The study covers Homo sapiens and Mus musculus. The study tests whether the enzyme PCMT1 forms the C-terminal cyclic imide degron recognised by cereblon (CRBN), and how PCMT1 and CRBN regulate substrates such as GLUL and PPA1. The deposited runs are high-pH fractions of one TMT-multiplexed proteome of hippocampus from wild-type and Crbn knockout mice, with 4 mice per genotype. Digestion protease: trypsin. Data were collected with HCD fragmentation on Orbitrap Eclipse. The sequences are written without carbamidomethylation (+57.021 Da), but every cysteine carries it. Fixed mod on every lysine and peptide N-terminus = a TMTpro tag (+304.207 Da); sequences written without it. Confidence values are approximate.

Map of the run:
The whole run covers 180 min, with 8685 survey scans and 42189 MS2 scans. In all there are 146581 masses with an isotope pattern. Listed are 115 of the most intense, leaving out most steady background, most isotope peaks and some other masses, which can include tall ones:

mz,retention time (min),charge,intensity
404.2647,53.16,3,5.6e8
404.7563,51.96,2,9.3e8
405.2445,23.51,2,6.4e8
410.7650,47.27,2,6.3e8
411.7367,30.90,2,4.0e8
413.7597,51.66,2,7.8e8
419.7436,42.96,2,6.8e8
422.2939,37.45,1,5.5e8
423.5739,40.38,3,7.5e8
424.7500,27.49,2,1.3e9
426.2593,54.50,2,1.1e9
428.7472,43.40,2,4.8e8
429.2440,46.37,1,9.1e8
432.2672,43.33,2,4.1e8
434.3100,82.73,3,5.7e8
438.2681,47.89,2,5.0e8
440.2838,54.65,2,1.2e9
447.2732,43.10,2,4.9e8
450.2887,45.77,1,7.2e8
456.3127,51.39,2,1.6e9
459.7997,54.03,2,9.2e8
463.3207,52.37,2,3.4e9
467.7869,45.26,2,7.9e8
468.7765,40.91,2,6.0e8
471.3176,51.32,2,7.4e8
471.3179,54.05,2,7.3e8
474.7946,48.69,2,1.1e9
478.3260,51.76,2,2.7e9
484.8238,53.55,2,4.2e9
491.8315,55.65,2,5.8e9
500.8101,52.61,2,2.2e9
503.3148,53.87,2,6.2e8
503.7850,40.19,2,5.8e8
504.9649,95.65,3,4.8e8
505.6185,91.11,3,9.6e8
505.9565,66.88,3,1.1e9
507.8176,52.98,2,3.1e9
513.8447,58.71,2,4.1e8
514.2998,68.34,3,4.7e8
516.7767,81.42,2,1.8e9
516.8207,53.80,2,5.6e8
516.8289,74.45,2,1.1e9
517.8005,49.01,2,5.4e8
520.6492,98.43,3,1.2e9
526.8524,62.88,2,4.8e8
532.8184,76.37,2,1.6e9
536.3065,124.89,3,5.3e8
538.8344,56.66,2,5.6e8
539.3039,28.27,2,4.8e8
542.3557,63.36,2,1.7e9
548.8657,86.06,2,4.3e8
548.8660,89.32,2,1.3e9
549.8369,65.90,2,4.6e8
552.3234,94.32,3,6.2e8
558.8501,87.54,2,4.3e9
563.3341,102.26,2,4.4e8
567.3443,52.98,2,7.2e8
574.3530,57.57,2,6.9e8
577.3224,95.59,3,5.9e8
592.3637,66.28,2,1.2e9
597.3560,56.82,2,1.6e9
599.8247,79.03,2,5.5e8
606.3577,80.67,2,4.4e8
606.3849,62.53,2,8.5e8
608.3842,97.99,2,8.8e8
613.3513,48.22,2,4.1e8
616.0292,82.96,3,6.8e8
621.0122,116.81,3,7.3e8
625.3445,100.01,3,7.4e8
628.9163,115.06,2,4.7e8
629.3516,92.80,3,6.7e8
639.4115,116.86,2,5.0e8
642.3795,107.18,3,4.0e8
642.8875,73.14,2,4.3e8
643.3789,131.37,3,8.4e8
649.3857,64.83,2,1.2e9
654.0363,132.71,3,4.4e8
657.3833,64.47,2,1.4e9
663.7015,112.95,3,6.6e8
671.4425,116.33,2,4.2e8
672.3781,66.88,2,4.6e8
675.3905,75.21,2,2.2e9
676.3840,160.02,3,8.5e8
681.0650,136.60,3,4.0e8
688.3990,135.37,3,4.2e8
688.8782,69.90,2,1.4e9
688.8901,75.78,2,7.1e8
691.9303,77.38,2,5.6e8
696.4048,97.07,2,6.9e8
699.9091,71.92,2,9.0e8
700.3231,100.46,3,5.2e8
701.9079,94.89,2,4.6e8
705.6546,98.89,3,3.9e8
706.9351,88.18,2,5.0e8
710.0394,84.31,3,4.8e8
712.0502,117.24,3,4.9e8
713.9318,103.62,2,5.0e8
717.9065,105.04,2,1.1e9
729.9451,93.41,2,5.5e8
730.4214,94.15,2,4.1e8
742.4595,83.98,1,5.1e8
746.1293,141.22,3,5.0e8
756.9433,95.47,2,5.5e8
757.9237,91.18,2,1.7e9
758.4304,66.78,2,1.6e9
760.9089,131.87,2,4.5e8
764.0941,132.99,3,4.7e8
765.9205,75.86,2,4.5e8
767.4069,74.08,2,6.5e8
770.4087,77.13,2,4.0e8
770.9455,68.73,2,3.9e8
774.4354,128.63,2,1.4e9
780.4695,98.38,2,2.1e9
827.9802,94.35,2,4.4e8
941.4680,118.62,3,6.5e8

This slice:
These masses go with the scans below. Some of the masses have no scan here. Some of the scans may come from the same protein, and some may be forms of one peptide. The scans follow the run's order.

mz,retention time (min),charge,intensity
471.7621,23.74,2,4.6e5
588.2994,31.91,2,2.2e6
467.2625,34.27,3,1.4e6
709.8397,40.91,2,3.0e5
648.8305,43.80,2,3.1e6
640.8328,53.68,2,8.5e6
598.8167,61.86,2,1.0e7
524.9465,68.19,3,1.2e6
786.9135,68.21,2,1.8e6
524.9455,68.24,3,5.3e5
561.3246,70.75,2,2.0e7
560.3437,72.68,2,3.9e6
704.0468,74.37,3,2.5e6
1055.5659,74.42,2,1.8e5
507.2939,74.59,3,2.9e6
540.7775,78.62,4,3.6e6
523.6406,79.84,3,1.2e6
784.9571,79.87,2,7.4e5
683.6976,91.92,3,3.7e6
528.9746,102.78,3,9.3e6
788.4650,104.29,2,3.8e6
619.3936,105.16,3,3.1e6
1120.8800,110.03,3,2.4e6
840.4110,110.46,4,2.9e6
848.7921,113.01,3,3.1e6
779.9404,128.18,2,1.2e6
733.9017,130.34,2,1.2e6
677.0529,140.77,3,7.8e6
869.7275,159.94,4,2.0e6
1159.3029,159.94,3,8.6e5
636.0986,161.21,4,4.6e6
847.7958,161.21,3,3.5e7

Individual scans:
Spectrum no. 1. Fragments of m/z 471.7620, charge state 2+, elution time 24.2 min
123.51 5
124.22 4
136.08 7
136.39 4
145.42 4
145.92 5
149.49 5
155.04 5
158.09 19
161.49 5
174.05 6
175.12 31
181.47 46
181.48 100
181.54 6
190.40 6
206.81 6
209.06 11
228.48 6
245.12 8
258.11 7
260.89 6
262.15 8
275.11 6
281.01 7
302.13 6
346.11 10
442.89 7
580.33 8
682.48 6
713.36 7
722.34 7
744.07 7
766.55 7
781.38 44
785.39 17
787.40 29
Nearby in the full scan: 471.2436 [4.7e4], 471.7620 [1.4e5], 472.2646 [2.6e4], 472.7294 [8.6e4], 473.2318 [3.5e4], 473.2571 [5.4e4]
Peptide matches: no confident match

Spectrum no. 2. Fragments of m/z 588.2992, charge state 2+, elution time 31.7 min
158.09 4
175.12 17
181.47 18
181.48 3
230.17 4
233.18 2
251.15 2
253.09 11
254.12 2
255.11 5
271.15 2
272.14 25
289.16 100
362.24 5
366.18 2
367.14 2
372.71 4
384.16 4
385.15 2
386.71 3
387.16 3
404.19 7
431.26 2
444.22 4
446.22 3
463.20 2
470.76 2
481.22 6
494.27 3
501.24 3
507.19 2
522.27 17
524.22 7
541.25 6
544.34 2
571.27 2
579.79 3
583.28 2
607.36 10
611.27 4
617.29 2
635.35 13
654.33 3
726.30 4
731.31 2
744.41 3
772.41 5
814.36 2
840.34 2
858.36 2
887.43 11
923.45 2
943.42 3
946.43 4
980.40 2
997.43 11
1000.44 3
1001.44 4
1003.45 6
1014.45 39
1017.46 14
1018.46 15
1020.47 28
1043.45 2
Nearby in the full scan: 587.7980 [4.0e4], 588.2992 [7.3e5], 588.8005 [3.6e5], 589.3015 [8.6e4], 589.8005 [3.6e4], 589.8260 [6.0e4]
Peptide matches:
#1 GCIHDNR - 0.99
Fragment matches: 158.09 (y1-NH3); 175.12 (y1); 251.15 (internal IH); 253.09 (internal HD); 271.15 (y2-H2O); 272.14 (y2-NH3); 289.16 (y2); 362.24 (b1); 366.18 (internal IHD); 367.14 (internal HDN); 386.71 (b4²⁺); 387.16 (y3-NH3); 404.19 (y3); 444.22 (b5²⁺); 494.27 (a2); 501.24 (b6²⁺); 522.27 (b2); 524.22 (y4-NH3); 541.25 (y4); 579.79 (precursor-NH3²⁺); 607.36 (a3); 635.35 (b3); 654.33 (y5); 744.41 (a4); 772.41 (b4); 814.36 (y6); 887.43 (b5)

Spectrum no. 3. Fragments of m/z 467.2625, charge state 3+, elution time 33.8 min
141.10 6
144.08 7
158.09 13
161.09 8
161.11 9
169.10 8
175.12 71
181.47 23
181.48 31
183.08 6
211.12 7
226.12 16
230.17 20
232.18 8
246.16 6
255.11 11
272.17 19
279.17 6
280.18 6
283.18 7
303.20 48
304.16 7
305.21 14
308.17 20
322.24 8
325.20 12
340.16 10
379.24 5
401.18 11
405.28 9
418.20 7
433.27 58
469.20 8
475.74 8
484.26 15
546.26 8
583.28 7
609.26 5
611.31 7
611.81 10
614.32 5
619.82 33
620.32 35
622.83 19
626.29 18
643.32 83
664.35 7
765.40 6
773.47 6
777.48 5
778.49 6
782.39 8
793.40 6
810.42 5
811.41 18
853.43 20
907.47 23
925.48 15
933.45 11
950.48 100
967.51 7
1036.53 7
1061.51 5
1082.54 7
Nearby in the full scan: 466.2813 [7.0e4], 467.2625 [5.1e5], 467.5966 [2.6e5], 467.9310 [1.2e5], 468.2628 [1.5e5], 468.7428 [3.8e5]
Peptide matches:
#1 QPARPQNER - 0.99
Fragment matches: 141.10 (internal PA-CO); 158.09 (y1-NH3); 169.10 (internal PA); 175.12 (y1); 226.12 (internal PQ); 304.16 (y2); 305.21 (intact tag); 325.20 (internal PAR); 340.16 (internal PQN); 379.24 (b4²⁺); 401.18 (y3-NH3); 405.28 (a1); 418.20 (y3); 433.27 (b1); 469.20 (internal PQNE); 475.74 (y8-NH3²⁺); 484.26 (y8²⁺); 546.26 (y4); 626.29 (y5-NH3); 643.32 (y5); 664.35 (internal PARPQN); 782.39 (y6-NH3); 853.43 (y7-NH3); 950.48 (y8-NH3); 967.51 (y8)

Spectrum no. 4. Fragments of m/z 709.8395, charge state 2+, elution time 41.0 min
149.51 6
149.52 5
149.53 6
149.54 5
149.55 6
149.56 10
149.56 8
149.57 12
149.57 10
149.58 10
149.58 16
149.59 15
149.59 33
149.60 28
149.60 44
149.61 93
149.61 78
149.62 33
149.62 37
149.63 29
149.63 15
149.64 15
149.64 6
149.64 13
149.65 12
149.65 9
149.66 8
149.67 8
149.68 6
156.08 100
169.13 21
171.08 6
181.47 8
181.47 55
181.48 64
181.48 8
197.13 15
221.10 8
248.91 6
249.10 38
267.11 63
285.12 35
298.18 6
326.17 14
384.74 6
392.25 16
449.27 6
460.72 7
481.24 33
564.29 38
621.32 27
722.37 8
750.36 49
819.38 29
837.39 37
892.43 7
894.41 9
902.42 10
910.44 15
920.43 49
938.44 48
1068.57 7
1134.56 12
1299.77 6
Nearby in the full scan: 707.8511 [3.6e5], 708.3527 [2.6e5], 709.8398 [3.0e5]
Peptide matches:
#1 SGDGESTPVEH - 0.99
Fragment matches: 156.08 (y1); 267.11 (y2-H2O); 285.12 (y2); 298.18 (internal TPV); 326.17 (internal PVE); 392.25 (b1); 449.27 (b2); 481.24 (y4); 564.29 (b3); 621.32 (b4); 722.37 (a5); 750.36 (b5); 819.38 (b6-H2O); 837.39 (b6); 910.44 (a7); 920.43 (b7-H2O); 938.44 (b7); 1134.56 (b9)

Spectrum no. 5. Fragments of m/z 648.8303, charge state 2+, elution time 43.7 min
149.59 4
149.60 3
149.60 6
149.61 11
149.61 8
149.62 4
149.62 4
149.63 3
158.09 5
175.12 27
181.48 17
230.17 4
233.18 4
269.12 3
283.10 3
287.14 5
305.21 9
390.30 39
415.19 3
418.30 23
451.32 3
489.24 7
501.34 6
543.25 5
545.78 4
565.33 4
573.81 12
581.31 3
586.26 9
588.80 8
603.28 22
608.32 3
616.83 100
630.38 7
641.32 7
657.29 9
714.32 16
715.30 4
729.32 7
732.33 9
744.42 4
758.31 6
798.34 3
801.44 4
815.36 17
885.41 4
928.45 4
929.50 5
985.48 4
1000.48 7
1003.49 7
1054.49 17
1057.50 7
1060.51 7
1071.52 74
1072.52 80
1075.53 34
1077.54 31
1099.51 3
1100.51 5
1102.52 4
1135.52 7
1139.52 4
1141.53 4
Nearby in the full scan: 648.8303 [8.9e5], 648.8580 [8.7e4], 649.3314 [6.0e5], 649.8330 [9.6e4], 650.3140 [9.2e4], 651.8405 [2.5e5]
Peptide matches:
#1 IM[Oxidation]ENGQER - 0.99
Fragment matches: 158.09 (y1-NH3); 175.12 (y1); 287.14 (y2-NH3); 305.21 (intact tag); 390.30 (a1); 415.19 (y3-NH3); 418.30 (b1); 489.24 (y4); 501.34 (b2-CH4SO); 565.33 (b2); 586.26 (y5-NH3); 603.28 (y5); 616.83 (precursor-CH4SO²⁺); 630.38 (b3-CH4SO); 714.32 (y6-H2O); 715.30 (y6-NH3); 732.33 (y6); 744.42 (b4-CH4SO); 801.44 (b5-CH4SO); 815.36 (y7-CH4SO); 929.50 (b6-CH4SO)

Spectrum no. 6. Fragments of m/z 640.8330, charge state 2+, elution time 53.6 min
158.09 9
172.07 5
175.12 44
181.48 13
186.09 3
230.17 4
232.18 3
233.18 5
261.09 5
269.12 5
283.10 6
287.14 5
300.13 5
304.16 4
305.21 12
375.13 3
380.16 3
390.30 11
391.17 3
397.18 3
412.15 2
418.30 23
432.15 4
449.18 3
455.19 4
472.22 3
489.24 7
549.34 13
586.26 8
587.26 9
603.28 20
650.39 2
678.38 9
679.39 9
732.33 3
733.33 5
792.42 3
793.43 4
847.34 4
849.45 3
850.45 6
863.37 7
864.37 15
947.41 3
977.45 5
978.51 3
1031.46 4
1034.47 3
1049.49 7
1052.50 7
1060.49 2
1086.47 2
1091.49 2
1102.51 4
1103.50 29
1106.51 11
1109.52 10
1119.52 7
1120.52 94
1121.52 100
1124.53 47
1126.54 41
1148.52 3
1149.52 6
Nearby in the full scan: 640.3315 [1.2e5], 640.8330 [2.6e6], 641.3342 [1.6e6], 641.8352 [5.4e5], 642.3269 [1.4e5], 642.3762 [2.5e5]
Relative to scan 5, this peptide measures about 15.99 Da lighter. Shared peaks include scan 5's b1, y1, y4, y5 and y6. Moved by the same mass: scan 5's b2 to 549.34.
Peptide matches:
#1 IMENGQER - 0.99
Fragment matches: 158.09 (y1-NH3); 175.12 (y1); 287.14 (y2-NH3); 300.13 (internal NGQ); 304.16 (y2); 305.21 (intact tag); 375.13 (internal MEN); 390.30 (a1); 418.30 (b1); 432.15 (internal MENG); 472.22 (y4-NH3); 489.24 (y4); 549.34 (b2); 586.26 (y5-NH3); 603.28 (y5); 650.39 (a3); 678.38 (b3); 732.33 (y6); 792.42 (b4); 849.45 (b5); 863.37 (y7)

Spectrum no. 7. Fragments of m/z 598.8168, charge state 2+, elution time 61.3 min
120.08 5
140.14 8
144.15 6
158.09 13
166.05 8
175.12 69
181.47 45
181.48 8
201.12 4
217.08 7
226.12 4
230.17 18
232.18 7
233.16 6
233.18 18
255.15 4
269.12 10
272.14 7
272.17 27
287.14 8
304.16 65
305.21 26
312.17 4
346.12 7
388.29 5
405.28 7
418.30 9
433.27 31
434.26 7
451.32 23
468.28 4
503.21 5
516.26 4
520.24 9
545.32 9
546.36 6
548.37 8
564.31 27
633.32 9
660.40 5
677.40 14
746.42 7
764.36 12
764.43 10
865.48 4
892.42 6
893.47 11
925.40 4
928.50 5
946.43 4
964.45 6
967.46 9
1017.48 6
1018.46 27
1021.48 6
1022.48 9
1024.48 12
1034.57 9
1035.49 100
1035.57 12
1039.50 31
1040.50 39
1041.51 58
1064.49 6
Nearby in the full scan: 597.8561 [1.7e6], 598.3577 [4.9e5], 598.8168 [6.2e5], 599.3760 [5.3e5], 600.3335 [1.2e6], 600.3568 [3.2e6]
Peptide matches:
#1 QMLSEER - 0.99
Fragment matches: 158.09 (y1-NH3); 175.12 (y1); 287.14 (y2-NH3); 304.16 (y2); 305.21 (intact tag); 346.12 (internal SEE); 405.28 (a1); 433.27 (b1); 503.21 (y4-NH3); 520.24 (y4); 564.31 (b2); 633.32 (y5); 677.40 (b3); 746.42 (b4-H2O); 764.36 (y6); 764.43 (b4); 865.48 (a5); 893.47 (b5)

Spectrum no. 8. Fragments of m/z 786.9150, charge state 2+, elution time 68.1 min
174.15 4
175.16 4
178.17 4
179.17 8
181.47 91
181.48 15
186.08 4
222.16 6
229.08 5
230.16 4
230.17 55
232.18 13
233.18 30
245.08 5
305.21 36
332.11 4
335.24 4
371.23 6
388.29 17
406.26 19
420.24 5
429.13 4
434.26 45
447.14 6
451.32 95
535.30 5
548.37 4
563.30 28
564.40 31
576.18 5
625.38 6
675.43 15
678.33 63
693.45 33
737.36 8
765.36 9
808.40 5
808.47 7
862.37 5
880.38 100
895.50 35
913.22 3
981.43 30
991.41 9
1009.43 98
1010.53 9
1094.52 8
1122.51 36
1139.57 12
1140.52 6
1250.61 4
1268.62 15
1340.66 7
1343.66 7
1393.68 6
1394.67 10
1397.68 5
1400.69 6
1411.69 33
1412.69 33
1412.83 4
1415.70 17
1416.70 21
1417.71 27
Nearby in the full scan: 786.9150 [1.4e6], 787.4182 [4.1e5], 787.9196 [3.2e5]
Peptide matches:
#1 EEDSDEIK - 0.99
Fragment matches: 245.08 (internal ED); 305.21 (intact tag); 332.11 (internal EDS); 406.26 (a1); 434.26 (b1); 447.14 (internal EDSD); 451.32 (y1); 535.30 (a2); 563.30 (b2); 564.40 (y2); 675.43 (y3-H2O); 678.33 (b3); 693.45 (y3); 737.36 (a4); 765.36 (b4); 808.47 (y4); 862.37 (b5-H2O); 880.38 (b5); 895.50 (y5); 981.43 (a6); 991.41 (b6-H2O); 1009.43 (b6); 1010.53 (y6); 1094.52 (a7); 1122.51 (b7); 1139.57 (y7)

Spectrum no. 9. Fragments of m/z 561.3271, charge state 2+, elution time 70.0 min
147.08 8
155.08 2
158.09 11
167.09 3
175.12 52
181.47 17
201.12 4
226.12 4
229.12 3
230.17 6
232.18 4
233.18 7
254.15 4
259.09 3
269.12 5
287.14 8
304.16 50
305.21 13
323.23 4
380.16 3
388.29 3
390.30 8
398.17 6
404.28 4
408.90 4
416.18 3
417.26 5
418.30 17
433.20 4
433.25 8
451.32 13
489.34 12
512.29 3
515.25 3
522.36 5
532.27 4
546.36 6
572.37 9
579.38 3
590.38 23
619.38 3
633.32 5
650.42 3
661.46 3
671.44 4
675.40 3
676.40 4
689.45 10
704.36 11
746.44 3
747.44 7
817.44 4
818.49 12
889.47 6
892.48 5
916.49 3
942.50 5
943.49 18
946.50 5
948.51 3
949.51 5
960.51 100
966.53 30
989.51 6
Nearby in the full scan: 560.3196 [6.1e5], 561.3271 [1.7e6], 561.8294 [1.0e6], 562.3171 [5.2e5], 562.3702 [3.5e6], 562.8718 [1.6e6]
Peptide matches:
#1 LATVEER - 0.99
Fragment matches: 158.09 (y1-NH3); 175.12 (y1); 201.12 (internal TV); 229.12 (internal VE); 259.09 (internal EE); 287.14 (y2-NH3); 304.16 (y2); 305.21 (intact tag); 390.30 (a1); 416.18 (y3-NH3); 418.30 (b1); 433.20 (y3); 489.34 (b2); 515.25 (y4-NH3); 532.27 (y4); 572.37 (b3-H2O); 590.38 (b3); 633.32 (y5); 661.46 (a4); 671.44 (b4-H2O); 689.45 (b4); 704.36 (y6); 818.49 (b5)

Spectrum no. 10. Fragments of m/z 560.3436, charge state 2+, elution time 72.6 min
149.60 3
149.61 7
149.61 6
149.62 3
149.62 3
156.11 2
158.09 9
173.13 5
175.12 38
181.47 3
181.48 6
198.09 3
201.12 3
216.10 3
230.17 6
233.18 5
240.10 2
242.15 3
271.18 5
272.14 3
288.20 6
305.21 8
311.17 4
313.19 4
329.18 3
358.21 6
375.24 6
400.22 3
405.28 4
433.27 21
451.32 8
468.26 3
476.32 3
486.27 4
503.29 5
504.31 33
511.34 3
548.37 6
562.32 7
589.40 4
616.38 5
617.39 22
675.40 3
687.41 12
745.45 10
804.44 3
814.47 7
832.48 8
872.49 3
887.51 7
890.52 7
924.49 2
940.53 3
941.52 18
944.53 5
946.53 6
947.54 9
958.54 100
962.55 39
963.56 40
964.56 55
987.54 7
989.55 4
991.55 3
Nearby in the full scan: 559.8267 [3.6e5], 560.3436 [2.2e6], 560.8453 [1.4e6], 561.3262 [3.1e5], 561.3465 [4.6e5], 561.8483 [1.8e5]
Peptide matches:
#1 QALQSLR - 0.99
Fragment matches: 158.09 (y1-NH3); 175.12 (y1); 271.18 (y2-NH3); 288.20 (y2); 305.21 (intact tag); 311.17 (internal LQS-H2O); 313.19 (internal ALQ); 329.18 (internal LQS); 358.21 (y3-NH3); 375.24 (y3); 400.22 (internal ALQS); 405.28 (a1); 433.27 (b1); 476.32 (a2); 486.27 (y4-NH3); 503.29 (y4); 504.31 (b2); 589.40 (a3); 616.38 (y5); 617.39 (b3); 687.41 (y6); 745.45 (b4); 814.47 (b5-H2O); 832.48 (b5)

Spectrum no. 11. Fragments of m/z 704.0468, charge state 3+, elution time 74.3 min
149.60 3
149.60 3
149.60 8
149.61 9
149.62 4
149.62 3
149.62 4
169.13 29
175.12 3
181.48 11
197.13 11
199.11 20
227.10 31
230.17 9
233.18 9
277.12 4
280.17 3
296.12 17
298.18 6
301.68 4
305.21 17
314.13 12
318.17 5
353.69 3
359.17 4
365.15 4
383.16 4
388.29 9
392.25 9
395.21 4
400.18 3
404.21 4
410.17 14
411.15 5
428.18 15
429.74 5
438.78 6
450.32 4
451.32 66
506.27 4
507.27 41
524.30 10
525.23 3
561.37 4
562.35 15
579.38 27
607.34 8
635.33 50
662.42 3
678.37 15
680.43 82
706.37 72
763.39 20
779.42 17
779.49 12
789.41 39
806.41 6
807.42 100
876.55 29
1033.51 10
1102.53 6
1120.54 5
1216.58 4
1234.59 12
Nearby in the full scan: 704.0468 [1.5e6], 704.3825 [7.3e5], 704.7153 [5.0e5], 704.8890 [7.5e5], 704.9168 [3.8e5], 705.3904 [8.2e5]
Peptide matches:
#1 SDQATPESNPVTQK - 0.99
Fragment matches: 169.13 (internal PV-CO); 197.13 (internal PV); 199.11 (internal TP); 227.10 (internal PE); 280.17 (internal PVT-H2O); 296.12 (internal PES-H2O); 298.18 (internal PVT); 305.21 (intact tag); 314.13 (internal PES); 392.25 (b1); 428.18 (internal PESN); 438.78 (y5²⁺); 451.32 (y1); 507.27 (b2); 525.23 (internal PESNP); 561.37 (y2-H2O); 562.35 (y2-NH3); 579.38 (y2); 607.34 (a3); 635.33 (b3); 662.42 (y3-H2O); 678.37 (a4); 680.43 (y3); 706.37 (b4); 779.42 (a5); 779.49 (y4); 789.41 (b5-H2O); 807.42 (b5); 876.55 (y5); 1033.51 (b7); 1102.53 (b8-H2O); 1120.54 (b8); 1216.58 (b9-H2O); 1234.59 (b9)

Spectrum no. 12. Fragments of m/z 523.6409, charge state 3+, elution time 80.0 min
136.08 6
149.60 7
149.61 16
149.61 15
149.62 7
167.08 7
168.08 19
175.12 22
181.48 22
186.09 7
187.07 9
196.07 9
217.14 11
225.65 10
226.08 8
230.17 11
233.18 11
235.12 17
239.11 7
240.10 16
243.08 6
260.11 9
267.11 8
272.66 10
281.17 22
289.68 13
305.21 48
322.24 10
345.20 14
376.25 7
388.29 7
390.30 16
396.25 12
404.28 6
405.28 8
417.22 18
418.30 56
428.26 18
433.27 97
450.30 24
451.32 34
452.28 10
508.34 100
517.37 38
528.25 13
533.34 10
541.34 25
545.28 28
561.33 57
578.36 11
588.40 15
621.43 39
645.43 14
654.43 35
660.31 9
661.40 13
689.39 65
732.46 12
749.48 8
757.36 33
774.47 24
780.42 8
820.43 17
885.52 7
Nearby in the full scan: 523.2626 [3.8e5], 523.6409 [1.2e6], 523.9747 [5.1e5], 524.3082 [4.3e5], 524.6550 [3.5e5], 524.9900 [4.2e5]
Peptide matches:
#1 QQQMQLGK - 0.99
Fragment matches: 305.21 (intact tag); 405.28 (a1); 433.27 (b1); 451.32 (y1); 508.34 (y2); 533.34 (a2); 561.33 (b2); 621.43 (y3); 661.40 (a3); 689.39 (b3); 732.46 (y4-NH3); 749.48 (y4); 820.43 (b4)

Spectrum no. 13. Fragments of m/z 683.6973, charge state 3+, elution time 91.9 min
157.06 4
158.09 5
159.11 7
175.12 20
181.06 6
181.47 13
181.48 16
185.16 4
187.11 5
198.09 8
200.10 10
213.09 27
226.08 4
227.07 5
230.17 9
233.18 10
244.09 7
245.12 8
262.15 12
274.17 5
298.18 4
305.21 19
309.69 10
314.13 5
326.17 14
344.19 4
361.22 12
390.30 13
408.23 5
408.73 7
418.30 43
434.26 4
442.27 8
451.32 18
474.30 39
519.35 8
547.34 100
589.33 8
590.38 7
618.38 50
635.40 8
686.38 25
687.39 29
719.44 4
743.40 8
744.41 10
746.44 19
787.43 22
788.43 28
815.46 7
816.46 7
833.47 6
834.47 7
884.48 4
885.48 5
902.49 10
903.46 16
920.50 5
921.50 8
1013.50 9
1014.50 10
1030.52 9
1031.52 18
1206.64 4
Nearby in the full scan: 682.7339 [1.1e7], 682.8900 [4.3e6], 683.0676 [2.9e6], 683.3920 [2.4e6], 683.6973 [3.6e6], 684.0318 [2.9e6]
Peptide matches:
#1 LEAQSSVQDTPDIVSR - 0.99
Fragment matches: 158.09 (y1-NH3); 159.11 (internal SV-CO); 175.12 (y1); 187.11 (internal SV); 200.10 (internal AQ); 213.09 (internal PD); 244.09 (internal QD); 245.12 (y2-NH3); 262.15 (y2); 305.21 (intact tag); 314.13 (internal DTP); 326.17 (internal PDI); 344.19 (y3-NH3); 361.22 (y3); 390.30 (a1); 418.30 (b1); 474.30 (y4); 519.35 (a2); 547.34 (b2); 589.33 (y5); 590.38 (a3); 618.38 (b3); 686.38 (y6); 746.44 (b4); 787.43 (y7); 815.46 (b5-H2O); 816.46 (b5-H2O M+1); 833.47 (b5); 834.47 (b5 M+1); 902.49 (b6-H2O); 920.50 (b6); 1013.50 (y9-NH3); 1014.50 (y9-NH3 M+1); 1030.52 (y9)

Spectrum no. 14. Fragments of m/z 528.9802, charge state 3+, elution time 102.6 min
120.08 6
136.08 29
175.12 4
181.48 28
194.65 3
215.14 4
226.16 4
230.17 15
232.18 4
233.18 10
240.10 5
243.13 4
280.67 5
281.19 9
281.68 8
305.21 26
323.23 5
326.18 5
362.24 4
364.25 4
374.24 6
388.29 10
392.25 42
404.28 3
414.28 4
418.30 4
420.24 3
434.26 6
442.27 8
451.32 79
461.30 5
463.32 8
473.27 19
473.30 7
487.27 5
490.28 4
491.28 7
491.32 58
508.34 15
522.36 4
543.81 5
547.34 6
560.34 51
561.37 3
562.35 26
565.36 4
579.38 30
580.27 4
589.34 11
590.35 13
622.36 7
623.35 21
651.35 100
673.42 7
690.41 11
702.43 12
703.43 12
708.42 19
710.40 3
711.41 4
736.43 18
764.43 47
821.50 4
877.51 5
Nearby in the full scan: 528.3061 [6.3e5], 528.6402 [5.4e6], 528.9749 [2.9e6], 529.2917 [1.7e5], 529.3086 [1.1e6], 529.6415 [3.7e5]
Peptide matches:
#1 SVCLLEQK - 0.99
Fragment matches: 215.14 (internal LE-CO); 226.16 (y1²⁺); 243.13 (internal LE); 281.68 (y2-NH3²⁺); 305.21 (intact tag); 364.25 (a1); 392.25 (b1); 451.32 (y1); 463.32 (a2); 473.30 (b2-H2O); 491.32 (b2); 561.37 (y2-H2O); 562.35 (y2-NH3); 579.38 (y2); 623.35 (a3); 651.35 (b3); 690.41 (y3-H2O); 708.42 (y3); 736.43 (a4); 764.43 (b4); 821.50 (y4); 877.51 (b5)

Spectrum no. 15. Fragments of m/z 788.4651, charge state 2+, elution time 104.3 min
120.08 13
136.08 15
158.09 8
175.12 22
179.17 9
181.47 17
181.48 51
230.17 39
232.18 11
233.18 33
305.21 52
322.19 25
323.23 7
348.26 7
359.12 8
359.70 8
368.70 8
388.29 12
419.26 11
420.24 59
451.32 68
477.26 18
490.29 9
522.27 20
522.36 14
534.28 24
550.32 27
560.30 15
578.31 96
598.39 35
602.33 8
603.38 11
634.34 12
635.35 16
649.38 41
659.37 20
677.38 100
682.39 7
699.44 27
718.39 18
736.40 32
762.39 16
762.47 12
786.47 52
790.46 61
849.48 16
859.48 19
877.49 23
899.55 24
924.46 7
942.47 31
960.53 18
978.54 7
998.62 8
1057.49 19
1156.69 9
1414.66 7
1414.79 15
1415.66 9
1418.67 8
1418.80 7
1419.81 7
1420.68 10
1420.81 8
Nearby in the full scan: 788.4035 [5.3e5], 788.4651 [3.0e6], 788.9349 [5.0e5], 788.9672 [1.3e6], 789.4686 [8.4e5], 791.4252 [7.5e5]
Peptide matches:
#1 DGTVISTFK - 0.99
Fragment matches: 120.08 (imm(F)); 305.21 (intact tag); 420.24 (b1); 451.32 (y1); 477.26 (b2); 550.32 (a3); 560.30 (b3-H2O); 578.31 (b3); 598.39 (y2); 649.38 (a4); 659.37 (b4-H2O); 677.38 (b4); 699.44 (y3); 762.47 (a5); 786.47 (y4); 790.46 (b5); 859.48 (b6-H2O); 877.49 (b6); 899.55 (y5); 960.53 (b7-H2O); 978.54 (b7); 998.62 (y6); 1156.69 (y8)
Probably mixed in: VDDQIYSEFR, charge 2, m/z 788.40; its peaks: 175.12 (y1); 322.19 (y2); 634.34 (b3); 762.39 (b4); 942.47 (y7); 1057.49 (y8)

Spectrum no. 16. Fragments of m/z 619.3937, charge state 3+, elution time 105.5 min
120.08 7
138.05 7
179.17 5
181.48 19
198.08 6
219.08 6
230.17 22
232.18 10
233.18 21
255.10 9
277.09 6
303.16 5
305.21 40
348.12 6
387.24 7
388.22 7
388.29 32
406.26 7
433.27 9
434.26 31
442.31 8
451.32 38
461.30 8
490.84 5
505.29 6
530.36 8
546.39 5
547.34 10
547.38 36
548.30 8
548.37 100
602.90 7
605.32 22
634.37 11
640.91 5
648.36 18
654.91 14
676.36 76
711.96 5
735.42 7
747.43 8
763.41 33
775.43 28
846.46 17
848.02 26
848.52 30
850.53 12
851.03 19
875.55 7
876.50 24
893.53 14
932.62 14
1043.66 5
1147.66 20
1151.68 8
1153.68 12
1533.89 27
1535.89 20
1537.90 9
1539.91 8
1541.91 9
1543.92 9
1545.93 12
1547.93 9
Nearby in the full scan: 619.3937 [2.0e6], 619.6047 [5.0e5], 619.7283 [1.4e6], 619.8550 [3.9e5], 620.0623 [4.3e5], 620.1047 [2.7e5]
Peptide matches:
#1 ELSELKPK - 0.99
Fragment matches: 305.21 (intact tag); 406.26 (a1); 434.26 (b1); 451.32 (y1); 490.84 (y3²⁺); 530.36 (y2-H2O); 547.34 (b2); 547.38 (y4²⁺); 548.37 (y2); 602.90 (y5-H2O²⁺); 634.37 (b3); 654.91 (b6²⁺); 711.96 (y7²⁺); 735.42 (a4); 763.41 (b4); 876.50 (b5)

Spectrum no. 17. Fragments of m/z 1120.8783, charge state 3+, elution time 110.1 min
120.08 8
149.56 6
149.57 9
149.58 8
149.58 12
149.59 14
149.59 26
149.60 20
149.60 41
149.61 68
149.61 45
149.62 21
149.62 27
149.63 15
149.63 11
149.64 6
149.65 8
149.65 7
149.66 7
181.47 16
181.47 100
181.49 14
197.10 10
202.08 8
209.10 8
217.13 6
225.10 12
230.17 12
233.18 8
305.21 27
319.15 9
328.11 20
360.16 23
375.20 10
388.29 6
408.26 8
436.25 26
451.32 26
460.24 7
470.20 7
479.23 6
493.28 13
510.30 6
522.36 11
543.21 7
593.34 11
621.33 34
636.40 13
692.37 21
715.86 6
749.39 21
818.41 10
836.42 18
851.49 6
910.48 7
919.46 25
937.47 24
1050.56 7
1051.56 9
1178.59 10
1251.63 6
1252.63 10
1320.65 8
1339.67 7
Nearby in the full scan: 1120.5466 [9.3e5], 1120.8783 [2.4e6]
Peptide matches:
#1 MGQAGSTISNSHAQPFDFPDDSQNAK as its M+2 isotope - 0.75
#2 MGQAGSTISNSHAQ[Deamidated]PFDFPDDSQNAK as its M+1 isotope - 0.15
#3 MGQAGSTISN[Deamidated]SHAQPFDFPDDSQNAK as its M+1 isotope - 0.10
Either deamidation, or the instrument picked a heavier isotope.
Fragment matches, assuming the first: 120.08 (imm(F)); 305.21 (intact tag); 328.11 (internal PDD); 360.16 (internal PFD); 408.26 (a1); 436.25 (b1); 451.32 (y1); 493.28 (b2); 522.36 (y2); 543.21 (internal PDDSQ); 593.34 (a3); 621.33 (b3); 636.40 (y3); 692.37 (b4); 749.39 (b5); 818.41 (b6-H2O); 836.42 (b6); 851.49 (y5); 919.46 (b7-H2O); 937.47 (b7); 1050.56 (b8); 1051.56 (b8 M+1); 1178.59 (y8); 1251.63 (b10); 1252.63 (b10 M+1); 1320.65 (b11-H2O)

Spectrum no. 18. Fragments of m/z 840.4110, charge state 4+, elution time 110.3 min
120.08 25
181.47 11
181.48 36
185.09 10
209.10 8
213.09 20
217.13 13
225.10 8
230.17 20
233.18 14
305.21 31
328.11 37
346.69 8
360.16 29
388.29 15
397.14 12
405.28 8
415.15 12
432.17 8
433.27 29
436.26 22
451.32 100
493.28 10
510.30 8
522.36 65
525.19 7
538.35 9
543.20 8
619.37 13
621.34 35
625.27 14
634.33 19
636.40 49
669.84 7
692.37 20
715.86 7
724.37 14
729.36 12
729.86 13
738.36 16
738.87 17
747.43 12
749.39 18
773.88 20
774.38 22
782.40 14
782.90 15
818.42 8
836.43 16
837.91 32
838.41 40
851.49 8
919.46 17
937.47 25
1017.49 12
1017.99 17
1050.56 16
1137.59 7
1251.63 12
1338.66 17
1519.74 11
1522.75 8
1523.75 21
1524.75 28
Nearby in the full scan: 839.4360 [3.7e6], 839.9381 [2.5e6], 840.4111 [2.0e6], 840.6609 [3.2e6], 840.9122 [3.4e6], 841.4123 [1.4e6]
Peptide matches:
#1 MGQAGSTISNSHAQPFDFPDDSQNAK - 0.99
Fragment matches: 120.08 (imm(F)); 185.09 (internal PD-CO); 209.10 (internal HA); 213.09 (internal PD); 225.10 (internal SH); 305.21 (intact tag); 328.11 (internal PDD); 360.16 (internal PFD); 415.15 (internal PDDS); 436.26 (b1); 451.32 (y1); 493.28 (b2); 522.36 (y2); 543.20 (internal PDDSQ); 619.37 (y3-NH3); 621.34 (b3); 636.40 (y3); 692.37 (b4); 729.36 (b12-H2O²⁺); 729.86 (b12-H2O²⁺ M+1); 738.36 (b12²⁺); 738.87 (b12²⁺ M+1); 747.43 (y4-NH3); 749.39 (b5); 773.88 (b13²⁺); 774.38 (b13²⁺ M+1); 818.42 (b6-H2O); 836.43 (b6); 837.91 (b14²⁺); 838.41 (b14²⁺ M+1); 851.49 (y5); 919.46 (b7-H2O); 937.47 (b7); 1017.49 (b17²⁺); 1017.99 (b17²⁺ M+1); 1050.56 (b8); 1137.59 (b9); 1251.63 (b10); 1338.66 (b11)

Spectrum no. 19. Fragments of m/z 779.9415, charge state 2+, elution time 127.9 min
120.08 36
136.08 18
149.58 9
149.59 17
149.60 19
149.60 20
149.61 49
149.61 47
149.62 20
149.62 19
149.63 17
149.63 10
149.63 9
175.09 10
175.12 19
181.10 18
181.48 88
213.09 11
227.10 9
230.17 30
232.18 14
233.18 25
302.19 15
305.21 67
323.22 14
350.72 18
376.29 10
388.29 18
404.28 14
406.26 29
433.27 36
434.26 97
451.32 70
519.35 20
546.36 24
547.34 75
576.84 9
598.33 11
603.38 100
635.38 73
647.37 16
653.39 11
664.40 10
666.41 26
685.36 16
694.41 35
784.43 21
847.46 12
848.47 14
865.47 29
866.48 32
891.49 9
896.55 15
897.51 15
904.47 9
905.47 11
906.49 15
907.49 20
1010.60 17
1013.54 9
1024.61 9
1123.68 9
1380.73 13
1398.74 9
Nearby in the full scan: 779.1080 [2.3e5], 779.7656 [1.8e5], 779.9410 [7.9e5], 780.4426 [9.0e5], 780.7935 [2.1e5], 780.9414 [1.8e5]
Peptide matches:
#1 ELFPDW[Oxidation]K - 0.90
Fragment matches: 120.08 (imm(F)); 305.21 (intact tag); 406.26 (a1); 434.26 (b1); 451.32 (y1); 519.35 (a2); 547.34 (b2); 635.38 (y2-H2O); 653.39 (y2); 666.41 (a3); 694.41 (b3); 847.46 (y4-H2O); 865.47 (y4); 866.48 (y4 M+1); 906.49 (b5)

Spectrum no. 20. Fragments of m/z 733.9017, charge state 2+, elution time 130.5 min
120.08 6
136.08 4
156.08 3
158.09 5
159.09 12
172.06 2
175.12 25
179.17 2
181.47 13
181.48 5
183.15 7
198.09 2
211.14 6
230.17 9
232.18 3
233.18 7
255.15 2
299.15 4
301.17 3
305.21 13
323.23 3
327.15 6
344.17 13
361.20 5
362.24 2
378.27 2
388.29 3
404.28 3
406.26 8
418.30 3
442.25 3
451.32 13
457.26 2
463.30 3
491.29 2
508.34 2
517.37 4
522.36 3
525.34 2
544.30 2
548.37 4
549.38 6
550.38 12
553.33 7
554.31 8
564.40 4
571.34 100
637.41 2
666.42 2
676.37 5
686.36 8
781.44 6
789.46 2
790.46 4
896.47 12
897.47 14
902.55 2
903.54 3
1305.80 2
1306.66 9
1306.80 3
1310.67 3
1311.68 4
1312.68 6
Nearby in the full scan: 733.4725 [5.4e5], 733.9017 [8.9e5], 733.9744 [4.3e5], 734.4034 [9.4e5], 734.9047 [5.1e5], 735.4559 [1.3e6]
Peptide matches:
#1 TFLDDPIWR - 0.99
Fragment matches: 120.08 (imm(F)); 158.09 (y1-NH3); 159.09 (imm(W)); 175.12 (y1); 183.15 (internal PI-CO); 211.14 (internal PI); 305.21 (intact tag); 344.17 (y2-NH3); 361.20 (y2); 378.27 (a1); 406.26 (b1); 457.26 (y3-NH3); 525.34 (a2); 553.33 (b2); 554.31 (y4-NH3); 571.34 (y4); 666.42 (b3); 686.36 (y5); 781.44 (b4); 896.47 (b5); 897.47 (b5 M+1)

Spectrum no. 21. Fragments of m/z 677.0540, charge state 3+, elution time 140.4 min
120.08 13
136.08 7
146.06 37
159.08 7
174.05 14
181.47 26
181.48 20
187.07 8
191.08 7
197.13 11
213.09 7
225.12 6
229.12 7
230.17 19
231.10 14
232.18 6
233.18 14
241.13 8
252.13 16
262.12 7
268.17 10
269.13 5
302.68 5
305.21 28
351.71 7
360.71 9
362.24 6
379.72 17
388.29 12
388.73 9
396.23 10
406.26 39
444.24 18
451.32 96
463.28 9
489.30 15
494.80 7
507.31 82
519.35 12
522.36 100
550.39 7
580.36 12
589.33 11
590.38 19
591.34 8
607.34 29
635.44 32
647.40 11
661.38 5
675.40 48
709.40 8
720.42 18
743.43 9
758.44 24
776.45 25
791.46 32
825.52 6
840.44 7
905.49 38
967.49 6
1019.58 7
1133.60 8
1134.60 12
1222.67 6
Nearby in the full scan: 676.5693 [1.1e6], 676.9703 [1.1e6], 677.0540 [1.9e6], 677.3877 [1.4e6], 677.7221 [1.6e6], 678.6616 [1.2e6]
Peptide matches:
#1 GASSIAITALMEEK - 0.99
Fragment matches: 305.21 (intact tag); 362.24 (b1); 451.32 (y1); 580.36 (y2); 589.33 (b4-H2O); 607.34 (b4); 709.40 (y3); 720.42 (b5); 791.46 (b6); 840.44 (y4)

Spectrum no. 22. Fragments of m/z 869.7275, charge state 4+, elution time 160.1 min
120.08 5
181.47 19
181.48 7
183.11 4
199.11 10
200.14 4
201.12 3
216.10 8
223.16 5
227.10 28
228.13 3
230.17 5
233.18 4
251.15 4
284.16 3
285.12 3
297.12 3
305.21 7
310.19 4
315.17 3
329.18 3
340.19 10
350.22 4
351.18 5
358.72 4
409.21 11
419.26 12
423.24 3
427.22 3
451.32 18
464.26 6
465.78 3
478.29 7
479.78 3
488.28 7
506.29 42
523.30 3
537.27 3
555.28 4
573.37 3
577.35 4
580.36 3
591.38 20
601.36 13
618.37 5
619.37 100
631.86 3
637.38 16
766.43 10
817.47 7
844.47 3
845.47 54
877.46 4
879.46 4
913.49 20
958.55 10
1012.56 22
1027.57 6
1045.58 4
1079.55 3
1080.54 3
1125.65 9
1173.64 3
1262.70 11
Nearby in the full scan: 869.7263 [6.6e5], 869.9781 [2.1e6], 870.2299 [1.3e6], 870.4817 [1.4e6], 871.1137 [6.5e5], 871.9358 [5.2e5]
Peptide matches:
#1 NSLPELSQVEANSTLLNVHIVFEGEK - 0.99
Fragment matches: 120.08 (imm(F)); 183.11 (internal SL-H2O); 199.11 (internal PE-CO); 200.14 (internal QV-CO); 201.12 (internal SL); 216.10 (internal SQ); 223.16 (internal HI-CO); 227.10 (internal PE); 228.13 (internal QV); 251.15 (internal HI); 305.21 (intact tag); 310.19 (y3-H2O²⁺); 315.17 (internal SQV); 329.18 (internal LSQ); 340.19 (internal LPE); 350.22 (internal VHI); 351.18 (internal NVH); 419.26 (b1); 427.22 (internal SLPE); 451.32 (y1); 464.26 (internal LNVH); 478.29 (a2); 488.28 (b2-H2O); 506.29 (b2); 555.28 (internal PELSQ); 580.36 (y2); 591.38 (a3); 601.36 (b3-H2O); 619.37 (b3); 631.86 (y8²⁺); 637.38 (y3); 766.43 (y4); 817.47 (a5); 845.47 (b5); 913.49 (y5); 958.55 (b6); 1012.56 (y6); 1027.57 (b7-H2O); 1045.58 (b7); 1125.65 (y7); 1173.64 (b8); 1262.70 (y8)

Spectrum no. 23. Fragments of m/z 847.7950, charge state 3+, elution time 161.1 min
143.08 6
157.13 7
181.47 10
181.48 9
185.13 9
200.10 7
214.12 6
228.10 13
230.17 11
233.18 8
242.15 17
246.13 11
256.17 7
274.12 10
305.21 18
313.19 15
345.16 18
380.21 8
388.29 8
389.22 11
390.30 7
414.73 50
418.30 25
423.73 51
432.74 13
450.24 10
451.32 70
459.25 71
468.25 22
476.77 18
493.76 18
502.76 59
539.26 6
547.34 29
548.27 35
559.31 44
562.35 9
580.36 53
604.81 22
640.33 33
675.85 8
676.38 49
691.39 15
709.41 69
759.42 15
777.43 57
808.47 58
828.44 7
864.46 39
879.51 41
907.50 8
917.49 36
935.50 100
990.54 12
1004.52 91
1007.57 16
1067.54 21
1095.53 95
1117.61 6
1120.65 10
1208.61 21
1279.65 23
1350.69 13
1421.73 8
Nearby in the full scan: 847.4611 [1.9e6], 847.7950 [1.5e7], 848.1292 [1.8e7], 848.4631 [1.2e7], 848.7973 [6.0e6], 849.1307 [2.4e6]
Peptide matches:
#1 LEETSACLAAALQAVEEK - 0.99
Fragment matches: 143.08 (internal AA); 157.13 (internal LA-CO); 185.13 (internal LA); 200.10 (internal QA); 214.12 (internal AAA); 242.15 (internal LQ); 246.13 (internal CL-CO); 256.17 (internal LAA); 274.12 (internal CL); 305.21 (intact tag); 313.19 (internal ALQ); 345.16 (internal ACL); 390.30 (a1); 418.30 (b1); 451.32 (y1); 547.34 (b2); 562.35 (y2-H2O); 580.36 (y2); 676.38 (b3); 691.39 (y3-H2O); 709.41 (y3); 759.42 (b4-H2O); 777.43 (b4); 808.47 (y4); 864.46 (b5); 879.51 (y5); 907.50 (a6); 917.49 (b6-H2O); 935.50 (b6); 990.54 (y6-NH3); 1007.57 (y6); 1067.54 (a7); 1095.53 (b7); 1120.65 (y7); 1208.61 (b8); 1279.65 (b9); 1350.69 (b10); 1421.73 (b11)

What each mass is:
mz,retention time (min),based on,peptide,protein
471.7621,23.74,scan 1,unknown,-
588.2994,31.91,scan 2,GCIHDNR,Caskin1
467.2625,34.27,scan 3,QPARPQNER,Pacs2
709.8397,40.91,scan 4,SGDGESTPVEH,Cyfip1
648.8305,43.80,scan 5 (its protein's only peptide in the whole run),IM[Oxidation]ENGQER,Dnajb2 (rests on one peptide)
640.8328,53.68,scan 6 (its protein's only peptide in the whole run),IMENGQER,Dnajb2 (rests on one peptide)
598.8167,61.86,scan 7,QMLSEER,Zzef1
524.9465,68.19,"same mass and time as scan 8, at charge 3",EEDSDEIK,Chordc1
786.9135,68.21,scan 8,EEDSDEIK,Chordc1
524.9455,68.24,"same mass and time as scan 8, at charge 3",EEDSDEIK,Chordc1
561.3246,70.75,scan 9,LATVEER,Smarcb1
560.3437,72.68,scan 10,QALQSLR,Hdac5 (or a close relative)
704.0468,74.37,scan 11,SDQATPESNPVTQK,Zzef1
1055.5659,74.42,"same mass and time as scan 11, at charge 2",SDQATPESNPVTQK,Zzef1
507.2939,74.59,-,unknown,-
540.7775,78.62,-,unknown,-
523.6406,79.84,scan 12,QQQMQLGK,Hdac5
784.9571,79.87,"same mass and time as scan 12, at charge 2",QQQMQLGK,Hdac5
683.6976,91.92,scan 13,LEAQSSVQDTPDIVSR,Pacs2
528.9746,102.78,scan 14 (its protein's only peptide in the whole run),SVCLLEQK,Znf704 (rests on one peptide)
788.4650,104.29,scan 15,DGTVISTFK,Hdac5
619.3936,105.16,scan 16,ELSELKPK,Chordc1
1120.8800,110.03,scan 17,MGQAGSTISNSHAQPFDFPDDSQNAK as its M+2 isotope (uncertain),Gja1
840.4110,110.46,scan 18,MGQAGSTISNSHAQPFDFPDDSQNAK,Gja1
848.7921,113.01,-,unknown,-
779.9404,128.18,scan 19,ELFPDW[Oxidation]K,Etfdh
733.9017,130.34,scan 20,TFLDDPIWR,Cyfip1
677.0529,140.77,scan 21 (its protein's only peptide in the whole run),GASSIAITALMEEK,Rbbp6 (rests on one peptide)
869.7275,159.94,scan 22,NSLPELSQVEANSTLLNVHIVFEGEK,Chordc1
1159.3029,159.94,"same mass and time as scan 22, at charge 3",NSLPELSQVEANSTLLNVHIVFEGEK,Chordc1
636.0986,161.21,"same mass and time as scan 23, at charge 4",LEETSACLAAALQAVEEK,Caskin1
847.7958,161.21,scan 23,LEETSACLAAALQAVEEK,Caskin1

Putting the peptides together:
- Scans 2 and 23: 2 peptides of Caskin-1 (Caskin1, Q6P9K8). These scans cover residues 322-328 and 1372-1389 of its 1431 residues.
- Scans 3 and 13: 2 peptides of Phosphofurin acidic cluster sorting protein 2 (Pacs2, Q3V3Q7). These scans cover residues 413-421 and 592-607 of its 862 residues.
- Scans 4 and 20: 2 peptides of Cytoplasmic FMR1-interacting protein 1 (Cyfip1, Q7TMB8). These scans cover residues 1102-1110 and 1228-1238 of its 1253 residues.
- Scans 7 and 11: 2 peptides of Zinc finger ZZ-type and EF-hand domain-containing protein 1 (Zzef1, Q5SSH7). These scans cover residues 2516-2529 and 2774-2780 of its 2924 residues.
- Scans 8, 16 and 22: 3 peptides of Cysteine and histidine-rich domain-containing protein 1 (Chordc1, Q9D1P4). These scans cover residues 84-91, 145-152 and 249-274 of its 331 residues.
- Scans 10, 12 and 15: 3 peptides of Histone deacetylase 5 (Hdac5, Q9Z2V6). These scans cover residues 277-285, 393-399 and 516-523 of its 1113 residues. 1 of the peptides could also come from a close relative.